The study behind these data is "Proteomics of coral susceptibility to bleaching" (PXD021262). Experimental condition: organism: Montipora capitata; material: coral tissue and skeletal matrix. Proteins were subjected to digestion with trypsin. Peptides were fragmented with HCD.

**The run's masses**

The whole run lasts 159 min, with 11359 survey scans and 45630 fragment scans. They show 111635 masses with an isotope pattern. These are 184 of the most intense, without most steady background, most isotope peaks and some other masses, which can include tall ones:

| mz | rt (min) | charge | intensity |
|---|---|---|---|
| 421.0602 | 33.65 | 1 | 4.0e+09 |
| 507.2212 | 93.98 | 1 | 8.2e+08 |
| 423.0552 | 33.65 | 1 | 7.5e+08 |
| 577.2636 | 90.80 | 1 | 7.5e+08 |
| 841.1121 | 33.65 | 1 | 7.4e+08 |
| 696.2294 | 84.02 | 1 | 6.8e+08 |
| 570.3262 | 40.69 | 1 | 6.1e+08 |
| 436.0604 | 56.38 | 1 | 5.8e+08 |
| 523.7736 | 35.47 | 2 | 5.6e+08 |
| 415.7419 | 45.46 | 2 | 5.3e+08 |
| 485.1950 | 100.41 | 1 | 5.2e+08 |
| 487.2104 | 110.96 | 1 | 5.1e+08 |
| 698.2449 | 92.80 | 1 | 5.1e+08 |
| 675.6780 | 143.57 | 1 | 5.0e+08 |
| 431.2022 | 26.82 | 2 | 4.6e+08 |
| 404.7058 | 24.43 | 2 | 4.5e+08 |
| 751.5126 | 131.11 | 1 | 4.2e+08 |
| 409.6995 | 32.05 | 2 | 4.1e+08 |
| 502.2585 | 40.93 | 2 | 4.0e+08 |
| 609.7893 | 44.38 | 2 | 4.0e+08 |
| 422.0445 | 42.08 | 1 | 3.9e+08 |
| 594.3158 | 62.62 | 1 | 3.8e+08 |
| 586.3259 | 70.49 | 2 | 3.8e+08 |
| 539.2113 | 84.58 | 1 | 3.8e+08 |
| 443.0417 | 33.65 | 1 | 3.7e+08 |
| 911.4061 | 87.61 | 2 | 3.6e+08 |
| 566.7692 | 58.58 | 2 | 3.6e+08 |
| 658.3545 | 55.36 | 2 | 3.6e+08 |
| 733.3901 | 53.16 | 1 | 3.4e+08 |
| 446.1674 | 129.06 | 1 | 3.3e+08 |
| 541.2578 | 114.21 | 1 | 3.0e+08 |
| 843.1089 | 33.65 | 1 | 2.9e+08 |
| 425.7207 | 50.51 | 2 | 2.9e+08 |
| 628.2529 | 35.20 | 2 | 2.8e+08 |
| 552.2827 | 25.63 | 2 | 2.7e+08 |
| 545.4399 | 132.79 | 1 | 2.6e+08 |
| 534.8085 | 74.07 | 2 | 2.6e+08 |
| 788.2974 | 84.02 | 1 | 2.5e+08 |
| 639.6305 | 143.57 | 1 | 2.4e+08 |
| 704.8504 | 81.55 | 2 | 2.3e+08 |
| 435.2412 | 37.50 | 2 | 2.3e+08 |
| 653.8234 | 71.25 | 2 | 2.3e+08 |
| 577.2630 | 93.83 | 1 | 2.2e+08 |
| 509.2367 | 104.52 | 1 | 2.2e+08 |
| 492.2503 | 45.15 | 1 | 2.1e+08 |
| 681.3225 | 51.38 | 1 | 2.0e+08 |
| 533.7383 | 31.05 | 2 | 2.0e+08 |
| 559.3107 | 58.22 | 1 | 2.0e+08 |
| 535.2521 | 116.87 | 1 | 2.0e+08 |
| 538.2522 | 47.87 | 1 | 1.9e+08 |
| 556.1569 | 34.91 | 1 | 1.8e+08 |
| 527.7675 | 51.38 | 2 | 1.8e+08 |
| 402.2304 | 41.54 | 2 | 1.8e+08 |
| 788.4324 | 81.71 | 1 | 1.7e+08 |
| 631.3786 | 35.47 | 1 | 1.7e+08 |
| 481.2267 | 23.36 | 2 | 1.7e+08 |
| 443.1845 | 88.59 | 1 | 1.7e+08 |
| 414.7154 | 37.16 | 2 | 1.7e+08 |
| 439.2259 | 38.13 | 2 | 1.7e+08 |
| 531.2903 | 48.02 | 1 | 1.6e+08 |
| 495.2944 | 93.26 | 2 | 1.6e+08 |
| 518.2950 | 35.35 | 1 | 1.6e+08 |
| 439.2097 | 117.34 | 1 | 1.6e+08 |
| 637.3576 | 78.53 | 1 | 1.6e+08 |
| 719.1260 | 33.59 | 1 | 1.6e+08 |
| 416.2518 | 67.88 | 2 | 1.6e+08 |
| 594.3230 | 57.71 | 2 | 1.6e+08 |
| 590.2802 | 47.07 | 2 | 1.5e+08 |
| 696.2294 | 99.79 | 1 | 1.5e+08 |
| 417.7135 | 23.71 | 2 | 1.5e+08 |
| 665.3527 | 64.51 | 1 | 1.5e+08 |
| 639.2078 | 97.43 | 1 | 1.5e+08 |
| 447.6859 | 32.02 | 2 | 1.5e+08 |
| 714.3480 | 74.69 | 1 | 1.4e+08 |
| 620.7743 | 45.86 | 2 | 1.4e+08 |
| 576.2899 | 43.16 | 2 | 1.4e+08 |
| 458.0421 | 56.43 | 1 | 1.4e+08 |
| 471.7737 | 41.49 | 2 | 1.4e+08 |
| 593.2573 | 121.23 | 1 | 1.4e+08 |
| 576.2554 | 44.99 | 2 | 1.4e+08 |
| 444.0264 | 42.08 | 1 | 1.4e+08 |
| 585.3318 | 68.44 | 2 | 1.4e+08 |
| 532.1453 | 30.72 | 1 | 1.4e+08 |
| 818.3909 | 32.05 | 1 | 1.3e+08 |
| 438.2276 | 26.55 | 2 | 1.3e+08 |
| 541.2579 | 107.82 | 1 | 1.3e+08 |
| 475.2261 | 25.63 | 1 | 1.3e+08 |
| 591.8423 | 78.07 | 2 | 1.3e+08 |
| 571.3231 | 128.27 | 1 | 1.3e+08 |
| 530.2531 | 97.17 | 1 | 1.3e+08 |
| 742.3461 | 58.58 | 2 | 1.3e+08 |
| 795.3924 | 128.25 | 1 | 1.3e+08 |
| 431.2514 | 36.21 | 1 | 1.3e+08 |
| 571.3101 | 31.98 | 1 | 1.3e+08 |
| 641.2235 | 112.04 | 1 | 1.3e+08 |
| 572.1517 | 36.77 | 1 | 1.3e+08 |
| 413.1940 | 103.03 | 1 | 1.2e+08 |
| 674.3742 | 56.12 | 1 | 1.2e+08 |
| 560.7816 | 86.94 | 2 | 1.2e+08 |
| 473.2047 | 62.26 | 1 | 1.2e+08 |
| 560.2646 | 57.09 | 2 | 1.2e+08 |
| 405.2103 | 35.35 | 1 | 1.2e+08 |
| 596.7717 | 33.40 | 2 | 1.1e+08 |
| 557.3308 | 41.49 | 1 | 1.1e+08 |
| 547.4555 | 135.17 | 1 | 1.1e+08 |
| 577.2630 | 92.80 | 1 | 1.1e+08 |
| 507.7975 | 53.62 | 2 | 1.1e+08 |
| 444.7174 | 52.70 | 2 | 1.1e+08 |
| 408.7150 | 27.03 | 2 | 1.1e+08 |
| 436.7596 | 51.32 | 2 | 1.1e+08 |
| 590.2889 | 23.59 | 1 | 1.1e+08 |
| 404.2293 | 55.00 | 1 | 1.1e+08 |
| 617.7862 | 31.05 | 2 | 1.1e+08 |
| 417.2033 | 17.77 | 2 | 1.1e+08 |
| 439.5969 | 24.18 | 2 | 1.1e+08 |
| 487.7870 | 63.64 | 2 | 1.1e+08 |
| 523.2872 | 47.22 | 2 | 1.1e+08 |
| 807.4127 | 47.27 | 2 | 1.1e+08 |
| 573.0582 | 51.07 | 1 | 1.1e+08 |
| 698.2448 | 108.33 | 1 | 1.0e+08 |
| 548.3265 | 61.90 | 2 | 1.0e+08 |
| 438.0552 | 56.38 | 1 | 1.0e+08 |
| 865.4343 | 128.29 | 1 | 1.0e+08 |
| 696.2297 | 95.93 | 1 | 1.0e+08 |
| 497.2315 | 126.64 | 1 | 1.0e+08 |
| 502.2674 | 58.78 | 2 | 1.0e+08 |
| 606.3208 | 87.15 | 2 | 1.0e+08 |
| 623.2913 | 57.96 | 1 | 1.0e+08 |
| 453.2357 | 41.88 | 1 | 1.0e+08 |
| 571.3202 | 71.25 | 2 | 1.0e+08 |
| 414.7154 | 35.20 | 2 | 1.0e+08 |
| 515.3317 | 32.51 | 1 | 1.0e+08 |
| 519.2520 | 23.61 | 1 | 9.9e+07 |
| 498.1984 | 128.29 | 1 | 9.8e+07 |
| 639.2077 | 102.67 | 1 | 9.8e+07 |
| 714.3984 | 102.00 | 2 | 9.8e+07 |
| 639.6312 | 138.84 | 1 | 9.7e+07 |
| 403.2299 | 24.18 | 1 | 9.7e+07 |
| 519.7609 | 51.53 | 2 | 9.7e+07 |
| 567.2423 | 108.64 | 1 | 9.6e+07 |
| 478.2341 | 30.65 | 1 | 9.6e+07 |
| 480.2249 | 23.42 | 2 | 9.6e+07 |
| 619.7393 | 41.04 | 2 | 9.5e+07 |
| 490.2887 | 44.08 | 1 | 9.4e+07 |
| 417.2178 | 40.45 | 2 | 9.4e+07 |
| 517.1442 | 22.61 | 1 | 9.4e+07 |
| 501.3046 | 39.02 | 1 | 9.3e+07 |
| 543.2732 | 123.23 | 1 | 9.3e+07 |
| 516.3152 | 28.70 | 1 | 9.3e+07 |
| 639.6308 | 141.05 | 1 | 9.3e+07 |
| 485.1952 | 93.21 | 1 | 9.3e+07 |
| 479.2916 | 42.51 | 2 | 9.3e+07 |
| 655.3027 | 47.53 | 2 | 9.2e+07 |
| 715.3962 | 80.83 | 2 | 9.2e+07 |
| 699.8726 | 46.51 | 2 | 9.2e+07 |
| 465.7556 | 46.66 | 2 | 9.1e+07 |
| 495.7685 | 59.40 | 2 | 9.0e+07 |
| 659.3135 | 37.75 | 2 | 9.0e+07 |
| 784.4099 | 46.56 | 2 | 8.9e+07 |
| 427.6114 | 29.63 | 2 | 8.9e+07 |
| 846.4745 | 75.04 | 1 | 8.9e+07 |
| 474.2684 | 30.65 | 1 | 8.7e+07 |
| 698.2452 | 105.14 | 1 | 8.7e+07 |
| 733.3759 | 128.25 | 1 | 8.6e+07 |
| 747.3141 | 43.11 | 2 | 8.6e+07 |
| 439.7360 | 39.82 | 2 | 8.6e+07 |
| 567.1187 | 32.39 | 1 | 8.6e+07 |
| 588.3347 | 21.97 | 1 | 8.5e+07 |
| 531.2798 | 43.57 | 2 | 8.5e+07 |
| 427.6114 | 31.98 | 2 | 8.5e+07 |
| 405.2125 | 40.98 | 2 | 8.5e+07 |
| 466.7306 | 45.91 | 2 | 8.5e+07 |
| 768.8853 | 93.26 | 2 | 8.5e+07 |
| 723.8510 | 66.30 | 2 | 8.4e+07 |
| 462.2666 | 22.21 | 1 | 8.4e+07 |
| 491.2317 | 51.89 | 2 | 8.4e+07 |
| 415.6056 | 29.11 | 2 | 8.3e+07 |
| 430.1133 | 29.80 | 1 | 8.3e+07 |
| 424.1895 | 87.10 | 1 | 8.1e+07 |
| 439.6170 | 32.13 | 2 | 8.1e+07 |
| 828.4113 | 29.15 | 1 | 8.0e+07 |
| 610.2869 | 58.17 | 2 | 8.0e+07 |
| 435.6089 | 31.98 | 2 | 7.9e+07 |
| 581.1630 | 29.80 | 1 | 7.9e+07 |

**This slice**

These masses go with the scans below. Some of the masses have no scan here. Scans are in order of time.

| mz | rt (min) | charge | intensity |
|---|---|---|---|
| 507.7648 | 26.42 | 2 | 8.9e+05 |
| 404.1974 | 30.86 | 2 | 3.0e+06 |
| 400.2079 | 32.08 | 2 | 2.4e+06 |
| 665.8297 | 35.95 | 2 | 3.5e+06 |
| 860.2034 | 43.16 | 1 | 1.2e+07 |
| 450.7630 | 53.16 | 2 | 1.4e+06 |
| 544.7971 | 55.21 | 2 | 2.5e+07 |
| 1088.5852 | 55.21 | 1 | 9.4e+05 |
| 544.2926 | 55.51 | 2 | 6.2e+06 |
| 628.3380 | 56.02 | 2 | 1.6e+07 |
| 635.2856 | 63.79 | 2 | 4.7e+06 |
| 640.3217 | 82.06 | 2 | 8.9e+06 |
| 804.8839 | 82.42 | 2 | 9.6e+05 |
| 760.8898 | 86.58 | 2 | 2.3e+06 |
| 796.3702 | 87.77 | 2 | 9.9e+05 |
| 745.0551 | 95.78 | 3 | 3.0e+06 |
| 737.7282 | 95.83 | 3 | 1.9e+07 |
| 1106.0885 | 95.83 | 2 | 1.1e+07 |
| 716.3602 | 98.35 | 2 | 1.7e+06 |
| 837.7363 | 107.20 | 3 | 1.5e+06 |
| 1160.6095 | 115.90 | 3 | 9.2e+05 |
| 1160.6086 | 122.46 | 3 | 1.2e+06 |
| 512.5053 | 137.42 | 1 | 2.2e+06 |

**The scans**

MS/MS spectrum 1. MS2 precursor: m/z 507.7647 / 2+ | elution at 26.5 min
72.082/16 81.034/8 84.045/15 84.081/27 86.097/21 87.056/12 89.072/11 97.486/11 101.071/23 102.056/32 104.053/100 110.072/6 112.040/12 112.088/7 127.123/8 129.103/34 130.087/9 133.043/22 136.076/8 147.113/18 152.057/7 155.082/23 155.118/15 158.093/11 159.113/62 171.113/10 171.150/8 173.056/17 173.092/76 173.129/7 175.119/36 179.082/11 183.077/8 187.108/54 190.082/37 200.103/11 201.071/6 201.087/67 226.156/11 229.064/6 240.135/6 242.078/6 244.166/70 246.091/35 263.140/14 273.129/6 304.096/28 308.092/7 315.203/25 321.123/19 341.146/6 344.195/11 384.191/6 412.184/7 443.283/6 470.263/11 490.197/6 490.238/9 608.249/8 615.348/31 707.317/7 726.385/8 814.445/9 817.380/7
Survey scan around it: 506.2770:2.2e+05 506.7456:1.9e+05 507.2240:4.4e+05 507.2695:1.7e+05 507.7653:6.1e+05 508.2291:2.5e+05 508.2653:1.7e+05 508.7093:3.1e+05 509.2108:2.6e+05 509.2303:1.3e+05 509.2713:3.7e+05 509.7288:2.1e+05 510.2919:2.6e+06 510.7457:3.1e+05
Assigned peaks: [(147.113, "y1"), (244.166, "y2"), (315.203, "y3"), (615.348, "y7"), (814.445, "y9"), (201.087, "b2"), (129.103, "y1-H2O"), (130.087, "y1-NH3"), (226.156, "y2-H2O"), (726.385, "y8-NH3"), (183.077, "b2-H2O"), (173.092, "a2"), (72.082, "immonium V"), (84.045, "immonium E-H2O"), (84.081, "immonium K-NH3"), (101.071, "immonium Q"), (102.056, "immonium E")]
Peptide candidates:
1) AEAQGSGVAPK | 99%

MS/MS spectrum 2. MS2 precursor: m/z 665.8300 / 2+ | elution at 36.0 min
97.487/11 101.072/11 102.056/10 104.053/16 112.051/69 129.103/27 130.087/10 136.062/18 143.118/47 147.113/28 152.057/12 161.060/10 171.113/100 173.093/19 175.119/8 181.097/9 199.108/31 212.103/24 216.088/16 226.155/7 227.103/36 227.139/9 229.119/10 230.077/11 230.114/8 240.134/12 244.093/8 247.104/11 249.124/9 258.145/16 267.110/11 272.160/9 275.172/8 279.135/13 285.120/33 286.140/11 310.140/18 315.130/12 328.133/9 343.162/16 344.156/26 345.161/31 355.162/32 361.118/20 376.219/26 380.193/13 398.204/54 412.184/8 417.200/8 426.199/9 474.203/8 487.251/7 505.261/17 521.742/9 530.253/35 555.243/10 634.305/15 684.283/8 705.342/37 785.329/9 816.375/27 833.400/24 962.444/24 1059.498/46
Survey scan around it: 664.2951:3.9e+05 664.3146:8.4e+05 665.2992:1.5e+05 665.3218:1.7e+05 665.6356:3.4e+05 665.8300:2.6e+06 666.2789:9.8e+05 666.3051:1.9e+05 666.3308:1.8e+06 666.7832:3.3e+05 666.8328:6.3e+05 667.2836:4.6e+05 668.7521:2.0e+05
Assigned peaks: [(147.113, "y1"), (275.172, "y2"), (376.219, "y3"), (505.261, "y4"), (634.305, "y5"), (705.342, "y6"), (833.400, "y7"), (417.200, "y7++"), (962.444, "y8"), (1059.498, "y9"), (530.253, "y9++"), (171.113, "b2"), (272.160, "b3"), (129.103, "y1-H2O"), (130.087, "y1-NH3"), (258.145, "y2-NH3"), (487.251, "y4-H2O"), (816.375, "y7-NH3"), (521.742, "y9-NH3++"), (143.118, "a2"), (355.162, "int. PEQ"), (426.199, "int. PEQA"), (555.243, "int. PEQAE"), (684.283, "int. PEQAEE"), (101.072, "immonium Q"), (102.056, "immonium E")]
Peptide candidates:
1) VATPEQAEETQK | 99%

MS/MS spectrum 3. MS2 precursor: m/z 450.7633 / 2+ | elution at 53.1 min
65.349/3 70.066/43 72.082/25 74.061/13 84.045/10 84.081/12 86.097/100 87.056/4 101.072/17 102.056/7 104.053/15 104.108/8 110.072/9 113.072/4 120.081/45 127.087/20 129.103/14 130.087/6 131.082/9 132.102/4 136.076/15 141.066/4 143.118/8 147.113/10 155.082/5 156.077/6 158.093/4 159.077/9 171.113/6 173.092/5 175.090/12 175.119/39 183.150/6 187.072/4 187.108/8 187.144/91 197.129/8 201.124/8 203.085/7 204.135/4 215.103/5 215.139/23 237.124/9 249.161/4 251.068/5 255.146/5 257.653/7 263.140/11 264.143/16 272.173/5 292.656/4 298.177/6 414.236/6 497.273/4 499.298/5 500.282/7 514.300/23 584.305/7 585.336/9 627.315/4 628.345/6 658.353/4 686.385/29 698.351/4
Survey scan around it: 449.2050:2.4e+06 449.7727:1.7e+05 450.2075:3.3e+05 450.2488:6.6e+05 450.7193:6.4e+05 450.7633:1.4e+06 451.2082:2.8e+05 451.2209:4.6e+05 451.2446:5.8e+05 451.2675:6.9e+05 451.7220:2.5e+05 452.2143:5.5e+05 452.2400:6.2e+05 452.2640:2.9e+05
Assigned peaks: [(175.119, "y1"), (514.300, "y4"), (257.653, "y4++"), (585.336, "y5"), (686.385, "y6"), (215.139, "b2"), (158.093, "y1-NH3"), (497.273, "y4-NH3"), (197.129, "b2-H2O"), (298.177, "b3-H2O"), (74.061, "a1"), (187.144, "a2"), (155.082, "int. TA-H2O"), (173.092, "int. TA"), (70.066, "immonium P"), (84.045, "immonium E-H2O"), (86.097, "immonium L/I"), (102.056, "immonium E")]
Peptide candidates:
1) TLTAPIER | 90%

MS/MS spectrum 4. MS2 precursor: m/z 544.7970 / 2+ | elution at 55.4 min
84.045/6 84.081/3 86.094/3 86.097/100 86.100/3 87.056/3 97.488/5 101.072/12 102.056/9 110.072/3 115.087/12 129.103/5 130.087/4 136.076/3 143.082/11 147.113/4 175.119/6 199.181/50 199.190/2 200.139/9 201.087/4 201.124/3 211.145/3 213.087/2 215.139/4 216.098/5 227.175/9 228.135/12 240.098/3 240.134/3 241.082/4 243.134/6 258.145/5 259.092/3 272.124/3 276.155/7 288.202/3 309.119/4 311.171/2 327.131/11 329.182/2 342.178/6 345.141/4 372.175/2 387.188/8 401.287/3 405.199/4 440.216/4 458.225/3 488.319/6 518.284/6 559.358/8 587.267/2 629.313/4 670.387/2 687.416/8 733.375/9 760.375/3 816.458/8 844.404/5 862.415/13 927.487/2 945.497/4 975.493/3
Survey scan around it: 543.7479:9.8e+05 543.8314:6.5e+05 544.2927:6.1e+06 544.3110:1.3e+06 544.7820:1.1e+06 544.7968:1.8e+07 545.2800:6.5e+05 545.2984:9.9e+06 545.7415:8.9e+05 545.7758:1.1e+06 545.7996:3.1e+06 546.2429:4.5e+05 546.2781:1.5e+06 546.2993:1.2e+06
Assigned peaks: [(175.119, "y1"), (288.202, "y2"), (401.287, "y3"), (488.319, "y4"), (559.358, "y5"), (687.416, "y6"), (816.458, "y7"), (945.497, "y8"), (143.082, "b2"), (272.124, "b3"), (670.387, "y6-NH3"), (927.487, "y8-H2O"), (115.087, "a2"), (84.045, "immonium E-H2O"), (86.097, "immonium L/I"), (101.072, "immonium Q"), (102.056, "immonium E")]
Peptide candidates:
1) AAEEQASLLR via the M+1 peak | 90%

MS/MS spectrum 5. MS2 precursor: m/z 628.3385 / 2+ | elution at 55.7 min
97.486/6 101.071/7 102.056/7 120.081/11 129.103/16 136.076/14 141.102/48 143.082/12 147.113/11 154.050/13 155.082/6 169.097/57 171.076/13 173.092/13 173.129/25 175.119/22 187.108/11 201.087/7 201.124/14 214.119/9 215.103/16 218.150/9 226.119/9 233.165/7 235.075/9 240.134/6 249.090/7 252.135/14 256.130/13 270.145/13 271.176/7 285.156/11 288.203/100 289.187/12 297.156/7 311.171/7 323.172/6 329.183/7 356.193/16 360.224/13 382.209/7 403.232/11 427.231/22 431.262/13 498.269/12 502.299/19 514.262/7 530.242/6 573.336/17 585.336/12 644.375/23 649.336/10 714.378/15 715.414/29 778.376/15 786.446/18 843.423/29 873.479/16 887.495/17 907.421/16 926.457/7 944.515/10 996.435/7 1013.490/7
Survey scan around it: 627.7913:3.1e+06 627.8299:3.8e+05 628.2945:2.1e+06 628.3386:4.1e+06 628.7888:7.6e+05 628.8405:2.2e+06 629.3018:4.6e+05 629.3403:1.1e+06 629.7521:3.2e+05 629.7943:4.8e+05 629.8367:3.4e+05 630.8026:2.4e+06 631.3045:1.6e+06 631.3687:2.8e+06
Assigned peaks: [(147.113, "y1"), (218.150, "y2"), (289.187, "y3"), (360.224, "y4"), (431.262, "y5"), (502.299, "y6"), (573.336, "y7"), (644.375, "y8"), (715.414, "y9"), (786.446, "y10"), (887.495, "y11"), (201.087, "b2"), (129.103, "y1-H2O"), (201.124, "y2-NH3"), (271.176, "y3-H2O"), (173.092, "a2"), (270.145, "a3"), (214.119, "int. AAA"), (285.156, "int. AAAA"), (102.056, "immonium E")]
Peptide candidates:
1) AEPATAAAAAAAAAK | 95%

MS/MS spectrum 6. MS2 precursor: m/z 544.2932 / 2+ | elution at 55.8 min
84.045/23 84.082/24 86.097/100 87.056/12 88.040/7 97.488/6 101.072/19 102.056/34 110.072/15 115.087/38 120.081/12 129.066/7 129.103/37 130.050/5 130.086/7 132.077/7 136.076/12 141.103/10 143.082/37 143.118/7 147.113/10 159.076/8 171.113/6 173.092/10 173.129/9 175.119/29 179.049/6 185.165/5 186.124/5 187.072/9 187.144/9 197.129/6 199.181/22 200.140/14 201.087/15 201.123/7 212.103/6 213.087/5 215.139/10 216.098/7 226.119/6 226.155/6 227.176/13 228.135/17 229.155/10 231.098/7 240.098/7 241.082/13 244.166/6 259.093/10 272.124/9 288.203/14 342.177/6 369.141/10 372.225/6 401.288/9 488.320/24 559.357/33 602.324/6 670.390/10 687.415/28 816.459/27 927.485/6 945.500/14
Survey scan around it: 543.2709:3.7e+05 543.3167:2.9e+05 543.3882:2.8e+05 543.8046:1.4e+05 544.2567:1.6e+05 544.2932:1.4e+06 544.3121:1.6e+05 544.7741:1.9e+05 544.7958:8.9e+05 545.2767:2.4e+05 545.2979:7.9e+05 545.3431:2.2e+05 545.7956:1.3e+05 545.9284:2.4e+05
Assigned peaks: [(175.119, "y1"), (288.203, "y2"), (401.288, "y3"), (488.320, "y4"), (559.357, "y5"), (687.415, "y6"), (816.459, "y7"), (945.500, "y8"), (143.082, "b2"), (272.124, "b3"), (670.390, "y6-NH3"), (927.485, "y8-H2O"), (115.087, "a2"), (159.076, "int. AS"), (173.092, "int. AE-CO"), (173.129, "int. SL-CO"), (199.181, "int. LL-CO"), (201.087, "int. AE"), (201.123, "int. SL"), (227.176, "int. LL"), (231.098, "int. EE-CO"), (241.082, "int. EE-H2O"), (259.093, "int. EE"), (84.045, "immonium E-H2O"), (86.097, "immonium L/I"), (101.072, "immonium Q"), (102.056, "immonium E")]
Peptide candidates:
1) AAEEQASLLR | 99%

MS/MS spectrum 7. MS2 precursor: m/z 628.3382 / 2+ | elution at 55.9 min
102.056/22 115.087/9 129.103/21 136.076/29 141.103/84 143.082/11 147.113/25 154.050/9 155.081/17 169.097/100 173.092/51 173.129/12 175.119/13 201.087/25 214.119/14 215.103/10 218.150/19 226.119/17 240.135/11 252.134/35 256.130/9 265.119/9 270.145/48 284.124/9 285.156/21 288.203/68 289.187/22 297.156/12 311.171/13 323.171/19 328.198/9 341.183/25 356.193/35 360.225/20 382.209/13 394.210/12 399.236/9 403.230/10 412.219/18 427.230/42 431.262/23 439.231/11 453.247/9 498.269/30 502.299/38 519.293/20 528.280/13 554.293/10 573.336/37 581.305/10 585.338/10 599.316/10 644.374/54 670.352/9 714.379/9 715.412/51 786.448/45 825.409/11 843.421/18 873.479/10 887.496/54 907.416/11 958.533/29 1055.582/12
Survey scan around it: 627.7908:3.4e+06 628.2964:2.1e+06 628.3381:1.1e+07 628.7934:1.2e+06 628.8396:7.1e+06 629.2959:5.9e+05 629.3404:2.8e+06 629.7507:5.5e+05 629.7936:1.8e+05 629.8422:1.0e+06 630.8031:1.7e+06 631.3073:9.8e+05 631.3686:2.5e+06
Same precursor as scan 5 and at about the same time. The peaks in common include that scan's y4, y5, y6, y7, y8, y9, y10 and y11.
Assigned peaks: [(147.113, "y1"), (218.150, "y2"), (289.187, "y3"), (360.225, "y4"), (431.262, "y5"), (502.299, "y6"), (573.336, "y7"), (644.374, "y8"), (715.412, "y9"), (786.448, "y10"), (887.496, "y11"), (958.533, "y12"), (1055.582, "y13"), (201.087, "b2"), (825.409, "b10"), (129.103, "y1-H2O"), (519.293, "y13-H2O++"), (173.092, "a2"), (270.145, "a3"), (214.119, "int. AAA"), (285.156, "int. AAAA"), (341.183, "int. PATA"), (412.219, "int. PATAA"), (102.056, "immonium E")]
Peptide candidates:
1) AEPATAAAAAAAAAK | 99%

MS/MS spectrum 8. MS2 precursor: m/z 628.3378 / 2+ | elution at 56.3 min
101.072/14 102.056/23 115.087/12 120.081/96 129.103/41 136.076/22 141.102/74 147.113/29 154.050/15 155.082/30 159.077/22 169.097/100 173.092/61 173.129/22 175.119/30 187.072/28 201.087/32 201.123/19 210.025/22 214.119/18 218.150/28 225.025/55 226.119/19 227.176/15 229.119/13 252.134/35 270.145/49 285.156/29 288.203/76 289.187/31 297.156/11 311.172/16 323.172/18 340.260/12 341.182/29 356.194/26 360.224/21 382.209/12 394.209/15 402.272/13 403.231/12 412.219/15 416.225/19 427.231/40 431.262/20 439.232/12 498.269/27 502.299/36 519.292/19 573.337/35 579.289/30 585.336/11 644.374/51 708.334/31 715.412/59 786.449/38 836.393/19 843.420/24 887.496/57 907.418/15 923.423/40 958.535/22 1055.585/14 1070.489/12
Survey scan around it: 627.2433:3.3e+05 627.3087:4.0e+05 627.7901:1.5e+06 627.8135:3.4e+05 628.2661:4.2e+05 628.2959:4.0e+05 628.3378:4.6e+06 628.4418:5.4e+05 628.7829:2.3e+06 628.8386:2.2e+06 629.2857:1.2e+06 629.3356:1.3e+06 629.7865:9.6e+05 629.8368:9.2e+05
The same precursor as scan 7 and at about the same time. Shared peaks include that scan's y6, y7, y8, y9, y10, y11, y12 and y13.
Assigned peaks: [(147.113, "y1"), (218.150, "y2"), (289.187, "y3"), (360.224, "y4"), (431.262, "y5"), (502.299, "y6"), (573.337, "y7"), (644.374, "y8"), (715.412, "y9"), (786.449, "y10"), (887.496, "y11"), (958.535, "y12"), (1055.585, "y13"), (201.087, "b2"), (129.103, "y1-H2O"), (201.123, "y2-NH3"), (519.292, "y13-H2O++"), (173.092, "a2"), (270.145, "a3"), (214.119, "int. AAA"), (285.156, "int. AAAA"), (341.182, "int. PATA"), (412.219, "int. PATAA"), (102.056, "immonium E")]
Peptide candidates:
1) AEPATAAAAAAAAAK | 99%

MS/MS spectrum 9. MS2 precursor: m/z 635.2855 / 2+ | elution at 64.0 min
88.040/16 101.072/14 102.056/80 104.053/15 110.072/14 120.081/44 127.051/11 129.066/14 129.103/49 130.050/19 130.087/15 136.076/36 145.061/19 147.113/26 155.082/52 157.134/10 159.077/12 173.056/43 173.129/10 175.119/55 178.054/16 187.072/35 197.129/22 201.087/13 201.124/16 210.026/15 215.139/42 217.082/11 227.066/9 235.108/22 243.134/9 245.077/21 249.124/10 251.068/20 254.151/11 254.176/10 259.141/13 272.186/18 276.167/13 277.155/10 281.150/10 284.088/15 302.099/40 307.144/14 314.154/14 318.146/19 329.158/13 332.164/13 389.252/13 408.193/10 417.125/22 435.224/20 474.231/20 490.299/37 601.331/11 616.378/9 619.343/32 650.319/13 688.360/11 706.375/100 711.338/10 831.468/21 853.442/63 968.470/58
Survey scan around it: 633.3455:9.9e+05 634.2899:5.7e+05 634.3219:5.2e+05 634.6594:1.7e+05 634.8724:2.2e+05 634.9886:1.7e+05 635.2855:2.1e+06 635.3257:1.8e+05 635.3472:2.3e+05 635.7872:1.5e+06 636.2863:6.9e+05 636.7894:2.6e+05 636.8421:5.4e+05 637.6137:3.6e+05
Assigned peaks: [(175.119, "y1"), (276.167, "y2"), (389.252, "y3"), (490.299, "y4"), (619.343, "y5"), (706.375, "y6"), (853.442, "y7"), (968.470, "y8"), (173.056, "b2"), (302.099, "b3"), (417.125, "b4"), (259.141, "y2-NH3"), (601.331, "y5-H2O"), (688.360, "y6-H2O"), (284.088, "b3-H2O"), (88.040, "a1"), (145.061, "a2"), (159.077, "int. GE-CO"), (187.072, "int. GE"), (197.129, "int. TL-H2O"), (215.139, "int. TL"), (217.082, "int. SE"), (227.066, "int. ED-H2O"), (235.108, "int. FS"), (245.077, "int. ED"), (102.056, "immonium E"), (120.081, "immonium F")]
Peptide candidates:
1) DGEDFSETLTR | 99%

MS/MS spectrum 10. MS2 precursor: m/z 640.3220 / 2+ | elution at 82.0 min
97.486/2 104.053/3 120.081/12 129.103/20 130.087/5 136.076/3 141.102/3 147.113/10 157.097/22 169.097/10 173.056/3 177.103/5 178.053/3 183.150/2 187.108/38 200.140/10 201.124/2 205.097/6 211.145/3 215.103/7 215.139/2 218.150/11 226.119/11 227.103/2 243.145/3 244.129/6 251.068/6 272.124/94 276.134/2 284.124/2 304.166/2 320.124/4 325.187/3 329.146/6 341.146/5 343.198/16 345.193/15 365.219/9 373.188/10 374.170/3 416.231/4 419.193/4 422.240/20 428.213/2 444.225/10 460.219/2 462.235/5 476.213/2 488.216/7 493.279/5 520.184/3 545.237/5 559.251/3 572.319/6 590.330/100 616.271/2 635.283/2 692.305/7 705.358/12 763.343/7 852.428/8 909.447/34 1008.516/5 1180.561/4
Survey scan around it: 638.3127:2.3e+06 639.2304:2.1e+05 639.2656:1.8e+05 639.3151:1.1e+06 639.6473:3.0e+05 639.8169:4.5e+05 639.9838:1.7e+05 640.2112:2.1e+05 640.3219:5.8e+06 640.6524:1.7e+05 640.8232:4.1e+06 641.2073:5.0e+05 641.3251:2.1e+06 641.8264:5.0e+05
Assigned peaks: [(147.113, "y1"), (218.150, "y2"), (365.219, "y3"), (422.240, "y4"), (493.279, "y5"), (590.330, "y6"), (705.358, "y7"), (852.428, "y8"), (909.447, "y9"), (1008.516, "y10"), (1180.561, "y12"), (157.097, "b2"), (272.124, "b3"), (428.213, "b5"), (130.087, "y1-NH3"), (200.140, "y2-H2O"), (201.124, "y2-NH3"), (129.103, "a2"), (244.129, "a3"), (141.102, "int. PA-CO"), (169.097, "int. PA"), (173.056, "int. GD"), (177.103, "int. GF-CO"), (187.108, "int. DV-CO"), (205.097, "int. GF"), (215.103, "int. DV"), (226.119, "int. PAG"), (276.134, "int. AGF"), (284.124, "int. DPA"), (304.166, "int. VGF"), (320.124, "int. GFD"), (329.146, "int. GDVG"), (341.146, "int. DPAG"), (373.188, "int. PAGF"), (419.193, "int. DVGF"), (444.225, "int. PAGFA"), (120.081, "immonium F")]
Peptide candidates:
1) VGDVGFDPAGFAK | 99%

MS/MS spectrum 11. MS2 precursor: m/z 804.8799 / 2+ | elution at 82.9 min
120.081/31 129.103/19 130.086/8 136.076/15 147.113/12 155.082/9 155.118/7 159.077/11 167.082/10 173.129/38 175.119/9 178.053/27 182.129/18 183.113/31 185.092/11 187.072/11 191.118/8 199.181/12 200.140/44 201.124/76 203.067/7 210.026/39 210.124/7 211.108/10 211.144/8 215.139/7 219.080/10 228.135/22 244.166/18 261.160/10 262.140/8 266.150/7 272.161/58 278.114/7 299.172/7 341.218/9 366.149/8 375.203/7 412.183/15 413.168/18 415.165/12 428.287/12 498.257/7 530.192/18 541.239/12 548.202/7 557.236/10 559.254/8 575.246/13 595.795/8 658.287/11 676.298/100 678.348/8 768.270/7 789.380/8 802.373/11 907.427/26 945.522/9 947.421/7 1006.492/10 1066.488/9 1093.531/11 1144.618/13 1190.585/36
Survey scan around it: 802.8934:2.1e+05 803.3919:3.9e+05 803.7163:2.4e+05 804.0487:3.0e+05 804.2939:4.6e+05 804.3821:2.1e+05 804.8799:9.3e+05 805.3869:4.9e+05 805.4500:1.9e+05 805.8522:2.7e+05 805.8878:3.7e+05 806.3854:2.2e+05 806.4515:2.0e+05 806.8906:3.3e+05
Assigned peaks: [(147.113, "y1"), (262.140, "y2"), (676.298, "y6"), (789.380, "y7"), (1066.488, "y9"), (228.135, "b2"), (129.103, "y1-H2O"), (130.086, "y1-NH3"), (658.287, "y6-H2O"), (210.124, "b2-H2O"), (211.108, "b2-NH3"), (412.183, "b4-H2O"), (413.168, "b4-NH3"), (802.373, "b7-H2O"), (200.140, "a2"), (415.165, "int. PGME"), (530.192, "int. PGMED"), (136.076, "immonium Y")]
Peptide candidates:
1) QVSDIYNIPGMEDK | 90%

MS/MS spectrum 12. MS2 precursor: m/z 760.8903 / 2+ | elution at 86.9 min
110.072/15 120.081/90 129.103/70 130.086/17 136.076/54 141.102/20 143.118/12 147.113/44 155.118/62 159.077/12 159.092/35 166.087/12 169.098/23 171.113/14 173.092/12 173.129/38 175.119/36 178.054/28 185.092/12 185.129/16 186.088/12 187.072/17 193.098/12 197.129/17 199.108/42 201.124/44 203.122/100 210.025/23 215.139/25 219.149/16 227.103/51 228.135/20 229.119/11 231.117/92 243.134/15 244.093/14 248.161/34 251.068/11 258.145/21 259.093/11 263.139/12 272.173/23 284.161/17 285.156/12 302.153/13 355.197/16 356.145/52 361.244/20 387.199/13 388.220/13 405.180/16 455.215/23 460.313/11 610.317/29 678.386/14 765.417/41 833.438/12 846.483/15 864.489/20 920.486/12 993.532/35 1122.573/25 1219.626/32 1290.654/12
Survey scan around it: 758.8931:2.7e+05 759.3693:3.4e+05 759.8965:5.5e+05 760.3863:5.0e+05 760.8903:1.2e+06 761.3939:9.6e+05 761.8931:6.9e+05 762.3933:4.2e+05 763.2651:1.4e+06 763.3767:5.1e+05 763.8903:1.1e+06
Assigned peaks: [(147.113, "y1"), (248.161, "y2"), (361.244, "y3"), (460.313, "y4"), (678.386, "y6"), (765.417, "y7"), (864.489, "y8"), (993.532, "y9"), (1122.573, "y10"), (1219.626, "y11"), (610.317, "y11++"), (1290.654, "y12"), (231.117, "b2"), (302.153, "b3"), (129.103, "y1-H2O"), (130.086, "y1-NH3"), (846.483, "y8-H2O"), (203.122, "a2"), (356.145, "int. PEE"), (405.180, "int. VSSM"), (455.215, "int. PEEV")]
Peptide candidates:
1) VMAPEEVSSMVLTK | 99%

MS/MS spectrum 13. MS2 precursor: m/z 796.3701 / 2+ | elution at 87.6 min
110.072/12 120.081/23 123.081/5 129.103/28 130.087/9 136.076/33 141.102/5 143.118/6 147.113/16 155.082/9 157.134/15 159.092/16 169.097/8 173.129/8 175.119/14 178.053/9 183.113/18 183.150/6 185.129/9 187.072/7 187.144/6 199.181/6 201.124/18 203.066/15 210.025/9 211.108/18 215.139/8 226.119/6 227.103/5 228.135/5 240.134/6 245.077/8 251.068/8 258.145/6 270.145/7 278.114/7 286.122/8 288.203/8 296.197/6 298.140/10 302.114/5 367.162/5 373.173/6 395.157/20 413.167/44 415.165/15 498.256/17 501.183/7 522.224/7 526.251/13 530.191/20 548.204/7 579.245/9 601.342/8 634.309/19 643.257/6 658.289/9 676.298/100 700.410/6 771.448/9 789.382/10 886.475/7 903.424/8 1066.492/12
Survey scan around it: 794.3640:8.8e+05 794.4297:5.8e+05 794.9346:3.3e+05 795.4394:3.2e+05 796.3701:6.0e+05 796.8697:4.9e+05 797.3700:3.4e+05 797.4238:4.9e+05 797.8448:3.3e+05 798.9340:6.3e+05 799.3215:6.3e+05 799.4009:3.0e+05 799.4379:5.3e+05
Against scan 11, the neutral mass is about 17.02 Da lighter. Recurring here: that scan's y1, y6, y7 and y9. Shifted by that mass: scan 11's b2 to 211.108.
Assigned peaks: [(147.113, "y1"), (522.224, "y4"), (579.245, "y5"), (676.298, "y6"), (789.382, "y7"), (903.424, "y8"), (1066.492, "y9"), (211.108, "b2"), (298.140, "b3"), (413.167, "b4"), (526.251, "b5"), (129.103, "y1-H2O"), (130.087, "y1-NH3"), (373.173, "y3-H2O"), (658.289, "y6-H2O"), (395.157, "b4-H2O"), (183.113, "a2"), (270.145, "a3"), (498.256, "a5"), (155.082, "int. PG"), (203.066, "int. SD"), (228.135, "int. NI"), (245.077, "int. ED"), (278.114, "int. YN"), (286.122, "int. PGM"), (415.165, "int. PGME"), (530.191, "int. PGMED"), (136.076, "immonium Y")]
Peptide candidates:
1) (-17.03)-QVSDIYNIPGMEDK | 99%

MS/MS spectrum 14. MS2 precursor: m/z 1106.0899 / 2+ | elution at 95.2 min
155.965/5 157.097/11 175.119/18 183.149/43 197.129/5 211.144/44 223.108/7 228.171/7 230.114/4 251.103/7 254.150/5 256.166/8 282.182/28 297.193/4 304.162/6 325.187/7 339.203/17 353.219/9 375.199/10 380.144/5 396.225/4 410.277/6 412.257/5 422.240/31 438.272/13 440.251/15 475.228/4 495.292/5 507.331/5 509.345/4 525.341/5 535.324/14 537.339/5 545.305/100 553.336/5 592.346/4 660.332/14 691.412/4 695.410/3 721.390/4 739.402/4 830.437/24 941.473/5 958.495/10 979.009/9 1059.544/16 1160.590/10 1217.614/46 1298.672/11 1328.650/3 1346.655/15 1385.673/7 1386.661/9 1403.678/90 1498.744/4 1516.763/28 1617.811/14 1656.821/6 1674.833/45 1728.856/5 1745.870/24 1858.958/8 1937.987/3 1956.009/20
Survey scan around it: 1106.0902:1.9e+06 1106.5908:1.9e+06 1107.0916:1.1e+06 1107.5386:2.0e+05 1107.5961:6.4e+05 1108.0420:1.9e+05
Assigned peaks: [(175.119, "y1"), (304.162, "y2"), (375.199, "y3"), (545.305, "y5"), (660.332, "y6"), (830.437, "y8"), (958.495, "y9"), (1059.544, "y10"), (1160.590, "y11"), (1217.614, "y12"), (1346.655, "y13"), (1403.678, "y14"), (1516.763, "y15"), (1617.811, "y16"), (1674.833, "y17"), (1745.870, "y18"), (1858.958, "y19"), (1956.009, "y20"), (157.097, "b2"), (256.166, "b3"), (353.219, "b4"), (537.339, "b6"), (695.410, "b8"), (941.473, "y9-NH3"), (1328.650, "y13-H2O"), (1385.673, "y14-H2O"), (1386.661, "y14-NH3"), (1498.744, "y15-H2O"), (1656.821, "y17-H2O"), (1728.856, "y18-NH3"), (1937.987, "y20-H2O"), (228.171, "a3"), (509.345, "a6"), (183.149, "int. PL-CO"), (197.129, "int. VP"), (211.144, "int. PL"), (230.114, "int. TQ"), (282.182, "int. PLA"), (339.203, "int. PLAG"), (440.251, "int. PLAGT"), (553.336, "int. PLAGTI")]
Peptide candidates:
1) GVVPLAGTIGEGTTQGLDGLAER | 99%

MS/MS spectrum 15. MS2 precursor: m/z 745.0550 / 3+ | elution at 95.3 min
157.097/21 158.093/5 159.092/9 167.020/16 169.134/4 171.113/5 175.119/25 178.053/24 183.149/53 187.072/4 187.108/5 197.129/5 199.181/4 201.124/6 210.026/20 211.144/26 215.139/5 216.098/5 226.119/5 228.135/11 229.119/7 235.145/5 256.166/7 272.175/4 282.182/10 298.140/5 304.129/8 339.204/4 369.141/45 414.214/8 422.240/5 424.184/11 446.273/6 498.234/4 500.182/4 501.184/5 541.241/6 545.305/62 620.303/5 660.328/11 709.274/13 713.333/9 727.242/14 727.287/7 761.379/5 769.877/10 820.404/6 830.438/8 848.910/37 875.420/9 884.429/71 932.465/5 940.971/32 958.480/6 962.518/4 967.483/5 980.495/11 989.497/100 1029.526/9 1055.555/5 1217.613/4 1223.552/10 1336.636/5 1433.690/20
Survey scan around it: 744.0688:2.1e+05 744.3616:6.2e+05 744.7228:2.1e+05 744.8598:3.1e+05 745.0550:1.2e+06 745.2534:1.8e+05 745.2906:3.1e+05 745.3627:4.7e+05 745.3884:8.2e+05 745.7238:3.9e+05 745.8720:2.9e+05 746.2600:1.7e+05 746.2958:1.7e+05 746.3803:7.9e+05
Against scan 14, this peptide measures about 21.98 Da heavier. The peaks in common include that scan's b2, b3, y1, y5, y6, y8 and y12.
Assigned peaks: [(175.119, "y1"), (545.305, "y5"), (660.328, "y6"), (830.438, "y8"), (1217.613, "y12"), (713.333, "y14++"), (769.877, "y15++"), (820.404, "y16++"), (848.910, "y17++"), (884.429, "y18++"), (940.971, "y19++"), (989.497, "y20++"), (157.097, "b2"), (256.166, "b3"), (158.093, "y1-NH3"), (875.420, "y18-H2O++"), (932.465, "y19-NH3++"), (980.495, "y20-H2O++"), (1055.555, "b12-H2O"), (169.134, "int. VP-CO"), (171.113, "int. IG"), (183.149, "int. PL-CO"), (197.129, "int. VP"), (201.124, "int. LD-CO"), (211.144, "int. PL"), (215.139, "int. TI"), (229.119, "int. LD"), (282.182, "int. PLA"), (339.204, "int. PLAG")]
Peptide candidates:
1) GVVPLAGTIGEGTTQGLDGLAER with a sodium ion in place of a proton (+21.982 Da); the site is not settled | 90%

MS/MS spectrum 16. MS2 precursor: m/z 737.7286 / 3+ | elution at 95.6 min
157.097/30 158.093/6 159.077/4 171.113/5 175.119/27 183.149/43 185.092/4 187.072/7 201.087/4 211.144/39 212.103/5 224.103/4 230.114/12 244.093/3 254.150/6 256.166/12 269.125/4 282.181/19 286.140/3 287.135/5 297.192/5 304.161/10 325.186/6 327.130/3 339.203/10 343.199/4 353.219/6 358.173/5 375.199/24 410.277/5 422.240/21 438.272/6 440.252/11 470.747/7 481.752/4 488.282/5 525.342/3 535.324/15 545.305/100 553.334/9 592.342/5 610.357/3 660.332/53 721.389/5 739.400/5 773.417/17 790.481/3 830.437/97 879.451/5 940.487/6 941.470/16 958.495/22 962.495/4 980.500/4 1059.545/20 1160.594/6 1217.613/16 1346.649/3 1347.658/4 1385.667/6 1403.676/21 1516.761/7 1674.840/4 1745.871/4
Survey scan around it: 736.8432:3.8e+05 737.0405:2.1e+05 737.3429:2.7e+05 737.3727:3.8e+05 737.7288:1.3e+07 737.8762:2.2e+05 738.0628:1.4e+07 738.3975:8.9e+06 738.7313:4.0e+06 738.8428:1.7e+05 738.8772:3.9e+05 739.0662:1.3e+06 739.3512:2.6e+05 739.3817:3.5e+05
Same neutral mass as scan 14, at another charge and at about the same time. Shared peaks include scan 14's y10, y11, y12, y13, y14, y15, y17 and y18.
Assigned peaks: [(175.119, "y1"), (304.161, "y2"), (375.199, "y3"), (488.282, "y4"), (545.305, "y5"), (660.332, "y6"), (773.417, "y7"), (830.437, "y8"), (958.495, "y9"), (1059.545, "y10"), (1160.594, "y11"), (1217.613, "y12"), (1346.649, "y13"), (1403.676, "y14"), (1516.761, "y15"), (1674.840, "y17"), (1745.871, "y18"), (157.097, "b2"), (256.166, "b3"), (353.219, "b4"), (158.093, "y1-NH3"), (287.135, "y2-NH3"), (358.173, "y3-NH3"), (940.487, "y9-H2O"), (941.470, "y9-NH3"), (470.747, "y9-H2O++"), (1385.667, "y14-H2O"), (790.481, "b9-H2O"), (159.077, "int. GT"), (171.113, "int. IG"), (183.149, "int. PL-CO"), (187.072, "int. GE"), (201.087, "int. AE"), (211.144, "int. PL"), (212.103, "int. TQ-H2O"), (230.114, "int. TQ"), (244.093, "int. GEG"), (282.181, "int. PLA"), (286.140, "int. GLD"), (339.203, "int. PLAG"), (343.199, "int. LAGT"), (440.252, "int. PLAGT"), (553.334, "int. PLAGTI"), (1347.658, "y13 M+1")]
Peptide candidates:
1) GVVPLAGTIGEGTTQGLDGLAER | 99%

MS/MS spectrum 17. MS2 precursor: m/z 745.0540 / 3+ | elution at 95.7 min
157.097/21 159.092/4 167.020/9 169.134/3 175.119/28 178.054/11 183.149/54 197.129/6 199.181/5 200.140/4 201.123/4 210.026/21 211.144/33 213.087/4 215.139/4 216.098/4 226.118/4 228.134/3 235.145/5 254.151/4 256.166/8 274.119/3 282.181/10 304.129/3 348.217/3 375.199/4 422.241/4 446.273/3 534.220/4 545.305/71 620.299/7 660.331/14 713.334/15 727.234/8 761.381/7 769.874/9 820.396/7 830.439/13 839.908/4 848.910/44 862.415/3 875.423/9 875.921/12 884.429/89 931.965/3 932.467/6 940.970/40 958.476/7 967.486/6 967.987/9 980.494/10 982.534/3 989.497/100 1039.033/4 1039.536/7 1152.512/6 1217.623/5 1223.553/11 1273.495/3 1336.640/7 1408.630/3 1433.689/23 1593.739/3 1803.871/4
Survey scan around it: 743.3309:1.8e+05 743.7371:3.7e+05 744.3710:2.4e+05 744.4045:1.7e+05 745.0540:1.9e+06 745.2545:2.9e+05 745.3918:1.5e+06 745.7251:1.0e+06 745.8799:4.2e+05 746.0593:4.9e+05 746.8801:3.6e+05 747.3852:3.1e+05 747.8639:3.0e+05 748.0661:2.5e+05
The same precursor as scan 15 and at about the same time. Recurring here: scan 15's y12, y14++, y15++, y16++, y17++, y18++, y19++ and y20++.
Assigned peaks: [(175.119, "y1"), (375.199, "y3"), (545.305, "y5"), (660.331, "y6"), (830.439, "y8"), (1217.623, "y12"), (713.334, "y14++"), (769.874, "y15++"), (820.396, "y16++"), (848.910, "y17++"), (884.429, "y18++"), (940.970, "y19++"), (989.497, "y20++"), (1039.033, "y21++"), (157.097, "b2"), (256.166, "b3"), (1408.630, "y14-NH3"), (839.908, "y17-H2O++"), (875.423, "y18-H2O++"), (875.921, "y18-NH3++"), (931.965, "y19-H2O++"), (980.494, "y20-H2O++"), (169.134, "int. VP-CO"), (183.149, "int. PL-CO"), (197.129, "int. VP"), (211.144, "int. PL"), (215.139, "int. TI"), (282.181, "int. PLA"), (932.467, "y19-H2O++ M+1"), (1039.536, "y21++ M+1")]
Peptide candidates:
1) GVVPLAGTIGEGTTQGLDGLAER, carrying a sodium ion in place of a proton (+21.982 Da) at an undetermined site | 90%

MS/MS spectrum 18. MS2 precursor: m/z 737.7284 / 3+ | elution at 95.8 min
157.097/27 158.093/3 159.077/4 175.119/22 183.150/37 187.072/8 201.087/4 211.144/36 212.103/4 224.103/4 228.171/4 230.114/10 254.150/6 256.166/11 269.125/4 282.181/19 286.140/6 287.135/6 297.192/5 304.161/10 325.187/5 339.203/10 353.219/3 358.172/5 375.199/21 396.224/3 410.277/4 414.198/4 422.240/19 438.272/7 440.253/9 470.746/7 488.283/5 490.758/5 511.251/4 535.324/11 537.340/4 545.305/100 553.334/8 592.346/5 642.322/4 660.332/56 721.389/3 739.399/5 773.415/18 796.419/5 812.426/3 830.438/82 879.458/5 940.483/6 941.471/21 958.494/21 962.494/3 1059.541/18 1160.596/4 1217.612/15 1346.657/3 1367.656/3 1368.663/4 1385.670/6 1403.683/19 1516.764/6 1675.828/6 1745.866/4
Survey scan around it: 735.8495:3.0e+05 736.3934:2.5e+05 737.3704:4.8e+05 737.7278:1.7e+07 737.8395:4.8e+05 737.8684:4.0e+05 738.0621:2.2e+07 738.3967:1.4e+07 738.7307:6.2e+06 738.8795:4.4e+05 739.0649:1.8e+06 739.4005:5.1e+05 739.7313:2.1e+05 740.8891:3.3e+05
The same precursor as scan 16 and at about the same time. The peaks in common include that scan's y9, y10, y11, y12, y13, y14, y15 and y18.
Assigned peaks: [(175.119, "y1"), (304.161, "y2"), (375.199, "y3"), (488.283, "y4"), (545.305, "y5"), (660.332, "y6"), (773.415, "y7"), (830.438, "y8"), (958.494, "y9"), (1059.541, "y10"), (1160.596, "y11"), (1217.612, "y12"), (1346.657, "y13"), (1403.683, "y14"), (1516.764, "y15"), (1745.866, "y18"), (157.097, "b2"), (256.166, "b3"), (353.219, "b4"), (537.340, "b6"), (158.093, "y1-NH3"), (287.135, "y2-NH3"), (358.172, "y3-NH3"), (642.322, "y6-H2O"), (812.426, "y8-H2O"), (940.483, "y9-H2O"), (941.471, "y9-NH3"), (470.746, "y9-H2O++"), (1385.670, "y14-H2O"), (228.171, "a3"), (159.077, "int. GT"), (183.150, "int. PL-CO"), (187.072, "int. GE"), (201.087, "int. AE"), (211.144, "int. PL"), (212.103, "int. TQ-H2O"), (230.114, "int. TQ"), (282.181, "int. PLA"), (286.140, "int. GLD"), (339.203, "int. PLAG"), (414.198, "int. QGLD"), (440.253, "int. PLAGT"), (553.334, "int. PLAGTI")]
Peptide candidates:
1) GVVPLAGTIGEGTTQGLDGLAER | 99%

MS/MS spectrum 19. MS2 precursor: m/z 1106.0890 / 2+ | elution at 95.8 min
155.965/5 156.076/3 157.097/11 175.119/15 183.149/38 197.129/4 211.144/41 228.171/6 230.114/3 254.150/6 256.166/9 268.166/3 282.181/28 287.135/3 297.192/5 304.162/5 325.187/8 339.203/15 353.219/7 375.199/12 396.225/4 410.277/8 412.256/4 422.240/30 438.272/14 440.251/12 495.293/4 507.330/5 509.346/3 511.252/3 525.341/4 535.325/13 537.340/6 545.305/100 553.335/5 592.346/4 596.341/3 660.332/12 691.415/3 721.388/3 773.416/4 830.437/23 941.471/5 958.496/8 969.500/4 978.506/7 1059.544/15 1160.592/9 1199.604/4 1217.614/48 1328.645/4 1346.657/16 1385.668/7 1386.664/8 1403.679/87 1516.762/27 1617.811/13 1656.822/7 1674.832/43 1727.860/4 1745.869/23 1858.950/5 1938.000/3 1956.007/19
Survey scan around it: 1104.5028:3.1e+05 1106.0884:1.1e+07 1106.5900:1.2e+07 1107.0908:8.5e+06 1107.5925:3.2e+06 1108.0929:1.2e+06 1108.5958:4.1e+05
The same neutral mass as scan 18, in a different charge state and at about the same time. Recurring here: scan 18's y9, y10, y11, y12, y13, y14, y15 and y18.
Assigned peaks: [(175.119, "y1"), (304.162, "y2"), (375.199, "y3"), (545.305, "y5"), (660.332, "y6"), (773.416, "y7"), (830.437, "y8"), (958.496, "y9"), (1059.544, "y10"), (1160.592, "y11"), (1217.614, "y12"), (1346.657, "y13"), (1403.679, "y14"), (1516.762, "y15"), (1617.811, "y16"), (1674.832, "y17"), (1745.869, "y18"), (1858.950, "y19"), (1956.007, "y20"), (978.506, "y20++"), (157.097, "b2"), (256.166, "b3"), (353.219, "b4"), (537.340, "b6"), (287.135, "y2-NH3"), (941.471, "y9-NH3"), (1199.604, "y12-H2O"), (1328.645, "y13-H2O"), (1385.668, "y14-H2O"), (1656.822, "y17-H2O"), (1727.860, "y18-H2O"), (1938.000, "y20-H2O"), (969.500, "y20-H2O++"), (228.171, "a3"), (509.346, "a6"), (183.149, "int. PL-CO"), (197.129, "int. VP"), (211.144, "int. PL"), (230.114, "int. TQ"), (282.181, "int. PLA"), (339.203, "int. PLAG"), (440.251, "int. PLAGT"), (553.335, "int. PLAGTI"), (1386.664, "y14-H2O M+1")]
Peptide candidates:
1) GVVPLAGTIGEGTTQGLDGLAER | 99%

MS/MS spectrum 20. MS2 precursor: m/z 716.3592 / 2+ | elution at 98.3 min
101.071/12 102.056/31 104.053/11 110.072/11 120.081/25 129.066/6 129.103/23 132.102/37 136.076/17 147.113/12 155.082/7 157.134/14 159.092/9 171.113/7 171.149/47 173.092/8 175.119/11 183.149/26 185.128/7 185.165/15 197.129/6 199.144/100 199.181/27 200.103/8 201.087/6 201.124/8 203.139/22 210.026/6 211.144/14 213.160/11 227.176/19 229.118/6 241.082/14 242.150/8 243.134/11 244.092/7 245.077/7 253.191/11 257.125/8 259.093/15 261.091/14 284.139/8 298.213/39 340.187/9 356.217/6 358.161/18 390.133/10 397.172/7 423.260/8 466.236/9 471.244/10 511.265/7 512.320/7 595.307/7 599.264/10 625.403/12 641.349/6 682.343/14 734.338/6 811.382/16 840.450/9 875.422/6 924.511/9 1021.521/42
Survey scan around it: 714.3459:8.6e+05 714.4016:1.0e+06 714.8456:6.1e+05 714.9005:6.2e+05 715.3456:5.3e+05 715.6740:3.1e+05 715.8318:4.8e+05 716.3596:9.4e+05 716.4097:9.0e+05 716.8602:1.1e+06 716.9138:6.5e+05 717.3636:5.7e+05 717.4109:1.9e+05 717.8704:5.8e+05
Assigned peaks: [(132.102, "y1"), (203.139, "y2"), (227.176, "b2"), (356.217, "b3"), (471.244, "b4"), (641.349, "b6"), (840.450, "b8"), (185.128, "y2-H2O"), (199.181, "a2"), (101.071, "immonium Q"), (102.056, "immonium E"), (104.053, "immonium M")]
Peptide candidates:
1) IIEDLGAQMEEAL | 90%

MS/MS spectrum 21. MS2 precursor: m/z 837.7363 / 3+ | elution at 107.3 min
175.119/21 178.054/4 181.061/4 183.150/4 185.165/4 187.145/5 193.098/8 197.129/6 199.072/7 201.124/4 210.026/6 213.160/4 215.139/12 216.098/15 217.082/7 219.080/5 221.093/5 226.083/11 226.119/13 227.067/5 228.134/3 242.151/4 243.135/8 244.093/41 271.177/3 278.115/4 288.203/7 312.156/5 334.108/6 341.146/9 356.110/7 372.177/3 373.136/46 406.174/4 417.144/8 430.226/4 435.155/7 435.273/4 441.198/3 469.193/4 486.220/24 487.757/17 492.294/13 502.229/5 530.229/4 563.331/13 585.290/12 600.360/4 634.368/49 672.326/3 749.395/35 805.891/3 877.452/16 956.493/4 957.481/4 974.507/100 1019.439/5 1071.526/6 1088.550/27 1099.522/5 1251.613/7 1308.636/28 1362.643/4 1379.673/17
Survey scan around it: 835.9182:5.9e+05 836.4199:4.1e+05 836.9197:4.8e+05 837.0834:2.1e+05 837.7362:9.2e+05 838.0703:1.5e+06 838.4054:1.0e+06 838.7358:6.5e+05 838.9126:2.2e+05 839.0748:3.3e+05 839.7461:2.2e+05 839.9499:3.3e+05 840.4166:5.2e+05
Assigned peaks: [(244.093, "b2"), (373.136, "b3"), (486.220, "b4"), (585.290, "b5"), (672.326, "b6"), (1019.439, "b9"), (226.083, "b2-H2O"), (227.067, "b2-NH3"), (356.110, "b3-NH3"), (469.193, "b4-NH3"), (216.098, "a2"), (334.108, "int. SMD"), (341.146, "int. PQD"), (372.177, "int. EEL"), (435.155, "int. SMDT")]
Peptide candidates:
1) NEELVSMDTLVGYNPQDAAGFIK | 60%
2) another sequence or form | 40%

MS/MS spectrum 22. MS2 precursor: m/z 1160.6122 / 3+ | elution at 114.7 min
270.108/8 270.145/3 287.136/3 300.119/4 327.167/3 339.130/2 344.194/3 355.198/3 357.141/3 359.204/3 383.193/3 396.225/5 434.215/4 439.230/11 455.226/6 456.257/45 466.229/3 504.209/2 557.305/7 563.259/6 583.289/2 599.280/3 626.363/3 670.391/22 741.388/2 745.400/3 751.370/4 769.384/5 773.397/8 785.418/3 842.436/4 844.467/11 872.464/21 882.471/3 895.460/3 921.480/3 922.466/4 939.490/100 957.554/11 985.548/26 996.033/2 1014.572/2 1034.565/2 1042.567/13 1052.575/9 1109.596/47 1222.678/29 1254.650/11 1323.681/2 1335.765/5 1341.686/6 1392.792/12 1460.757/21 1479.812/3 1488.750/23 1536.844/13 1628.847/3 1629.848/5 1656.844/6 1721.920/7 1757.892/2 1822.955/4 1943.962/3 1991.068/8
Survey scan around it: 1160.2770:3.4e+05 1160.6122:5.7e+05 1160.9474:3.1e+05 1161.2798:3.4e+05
Assigned peaks: [(842.436, "b8"), (939.490, "b9"), (1052.575, "b10"), (921.480, "b9-H2O"), (922.466, "b9-NH3"), (1034.565, "b10-H2O")]
Peptide candidates:
1) LQADVLN(+0.98)SPLVLVARTDAEAATMIDSNIEPRR | 40%
2) LQ(+0.98)ADVLNSPLVLVARTDAEAATMIDSNIEPRR | 5%
3) another sequence or form | 55%
Localization is not certain.

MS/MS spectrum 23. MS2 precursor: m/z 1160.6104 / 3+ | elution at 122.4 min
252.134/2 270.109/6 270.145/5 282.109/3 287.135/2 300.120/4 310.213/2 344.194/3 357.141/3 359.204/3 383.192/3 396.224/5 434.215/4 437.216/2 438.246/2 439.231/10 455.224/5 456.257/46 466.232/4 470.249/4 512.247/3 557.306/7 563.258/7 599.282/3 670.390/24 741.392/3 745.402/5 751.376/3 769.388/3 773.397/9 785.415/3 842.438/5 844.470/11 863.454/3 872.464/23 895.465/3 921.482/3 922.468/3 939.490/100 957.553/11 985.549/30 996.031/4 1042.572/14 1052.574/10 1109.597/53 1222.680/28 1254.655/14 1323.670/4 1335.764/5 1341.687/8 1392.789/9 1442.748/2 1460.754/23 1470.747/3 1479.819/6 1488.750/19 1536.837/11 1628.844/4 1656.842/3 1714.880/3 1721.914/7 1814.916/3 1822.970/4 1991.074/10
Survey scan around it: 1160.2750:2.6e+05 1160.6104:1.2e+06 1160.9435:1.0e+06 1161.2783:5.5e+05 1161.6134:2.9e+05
Assigned peaks: [(842.438, "b8"), (939.490, "b9"), (1052.574, "b10"), (1656.842, "y15-NH3"), (921.482, "b9-H2O"), (922.468, "b9-NH3"), (310.213, "int. PLV")]
Peptide candidates:
1) LQADVLN(+0.98)SPLVLVARTDAEAATMIDSNIEPRR | 25%
2) another sequence or form | 75%

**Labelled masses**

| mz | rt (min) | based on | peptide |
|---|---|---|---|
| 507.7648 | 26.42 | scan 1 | AEAQGSGVAPK |
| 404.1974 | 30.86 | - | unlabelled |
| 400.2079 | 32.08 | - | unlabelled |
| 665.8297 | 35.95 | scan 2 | VATPEQAEETQK |
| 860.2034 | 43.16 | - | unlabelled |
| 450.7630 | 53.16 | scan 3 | TLTAPIER |
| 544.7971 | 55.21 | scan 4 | AAEEQASLLR via the M+1 peak |
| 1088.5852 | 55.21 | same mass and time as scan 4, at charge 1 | AAEEQASLLR via the M+1 peak |
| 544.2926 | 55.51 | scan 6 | AAEEQASLLR |
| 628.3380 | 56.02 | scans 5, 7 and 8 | AEPATAAAAAAAAAK |
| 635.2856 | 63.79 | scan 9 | DGEDFSETLTR |
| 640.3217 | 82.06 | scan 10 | VGDVGFDPAGFAK |
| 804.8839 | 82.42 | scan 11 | QVSDIYNIPGMEDK |
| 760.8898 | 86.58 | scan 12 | VMAPEEVSSMVLTK |
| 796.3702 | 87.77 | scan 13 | (-17.03)-QVSDIYNIPGMEDK |
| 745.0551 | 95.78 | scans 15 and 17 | GVVPLAGTIGEGTTQGLDGLAER with a sodium ion in place of a proton (+21.982 Da) (unlocalised) |
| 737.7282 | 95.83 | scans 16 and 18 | GVVPLAGTIGEGTTQGLDGLAER |
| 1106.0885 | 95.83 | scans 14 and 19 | GVVPLAGTIGEGTTQGLDGLAER |
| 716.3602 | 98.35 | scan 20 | IIEDLGAQMEEAL |
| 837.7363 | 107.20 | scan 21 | NEELVSMDTLVGYNPQDAAGFIK (uncertain) |
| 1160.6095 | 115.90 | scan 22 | LQADVLN(+0.98)SPLVLVARTDAEAATMIDSNIEPRR (only a guess) |
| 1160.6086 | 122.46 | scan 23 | LQADVLN(+0.98)SPLVLVARTDAEAATMIDSNIEPRR (only a guess) |
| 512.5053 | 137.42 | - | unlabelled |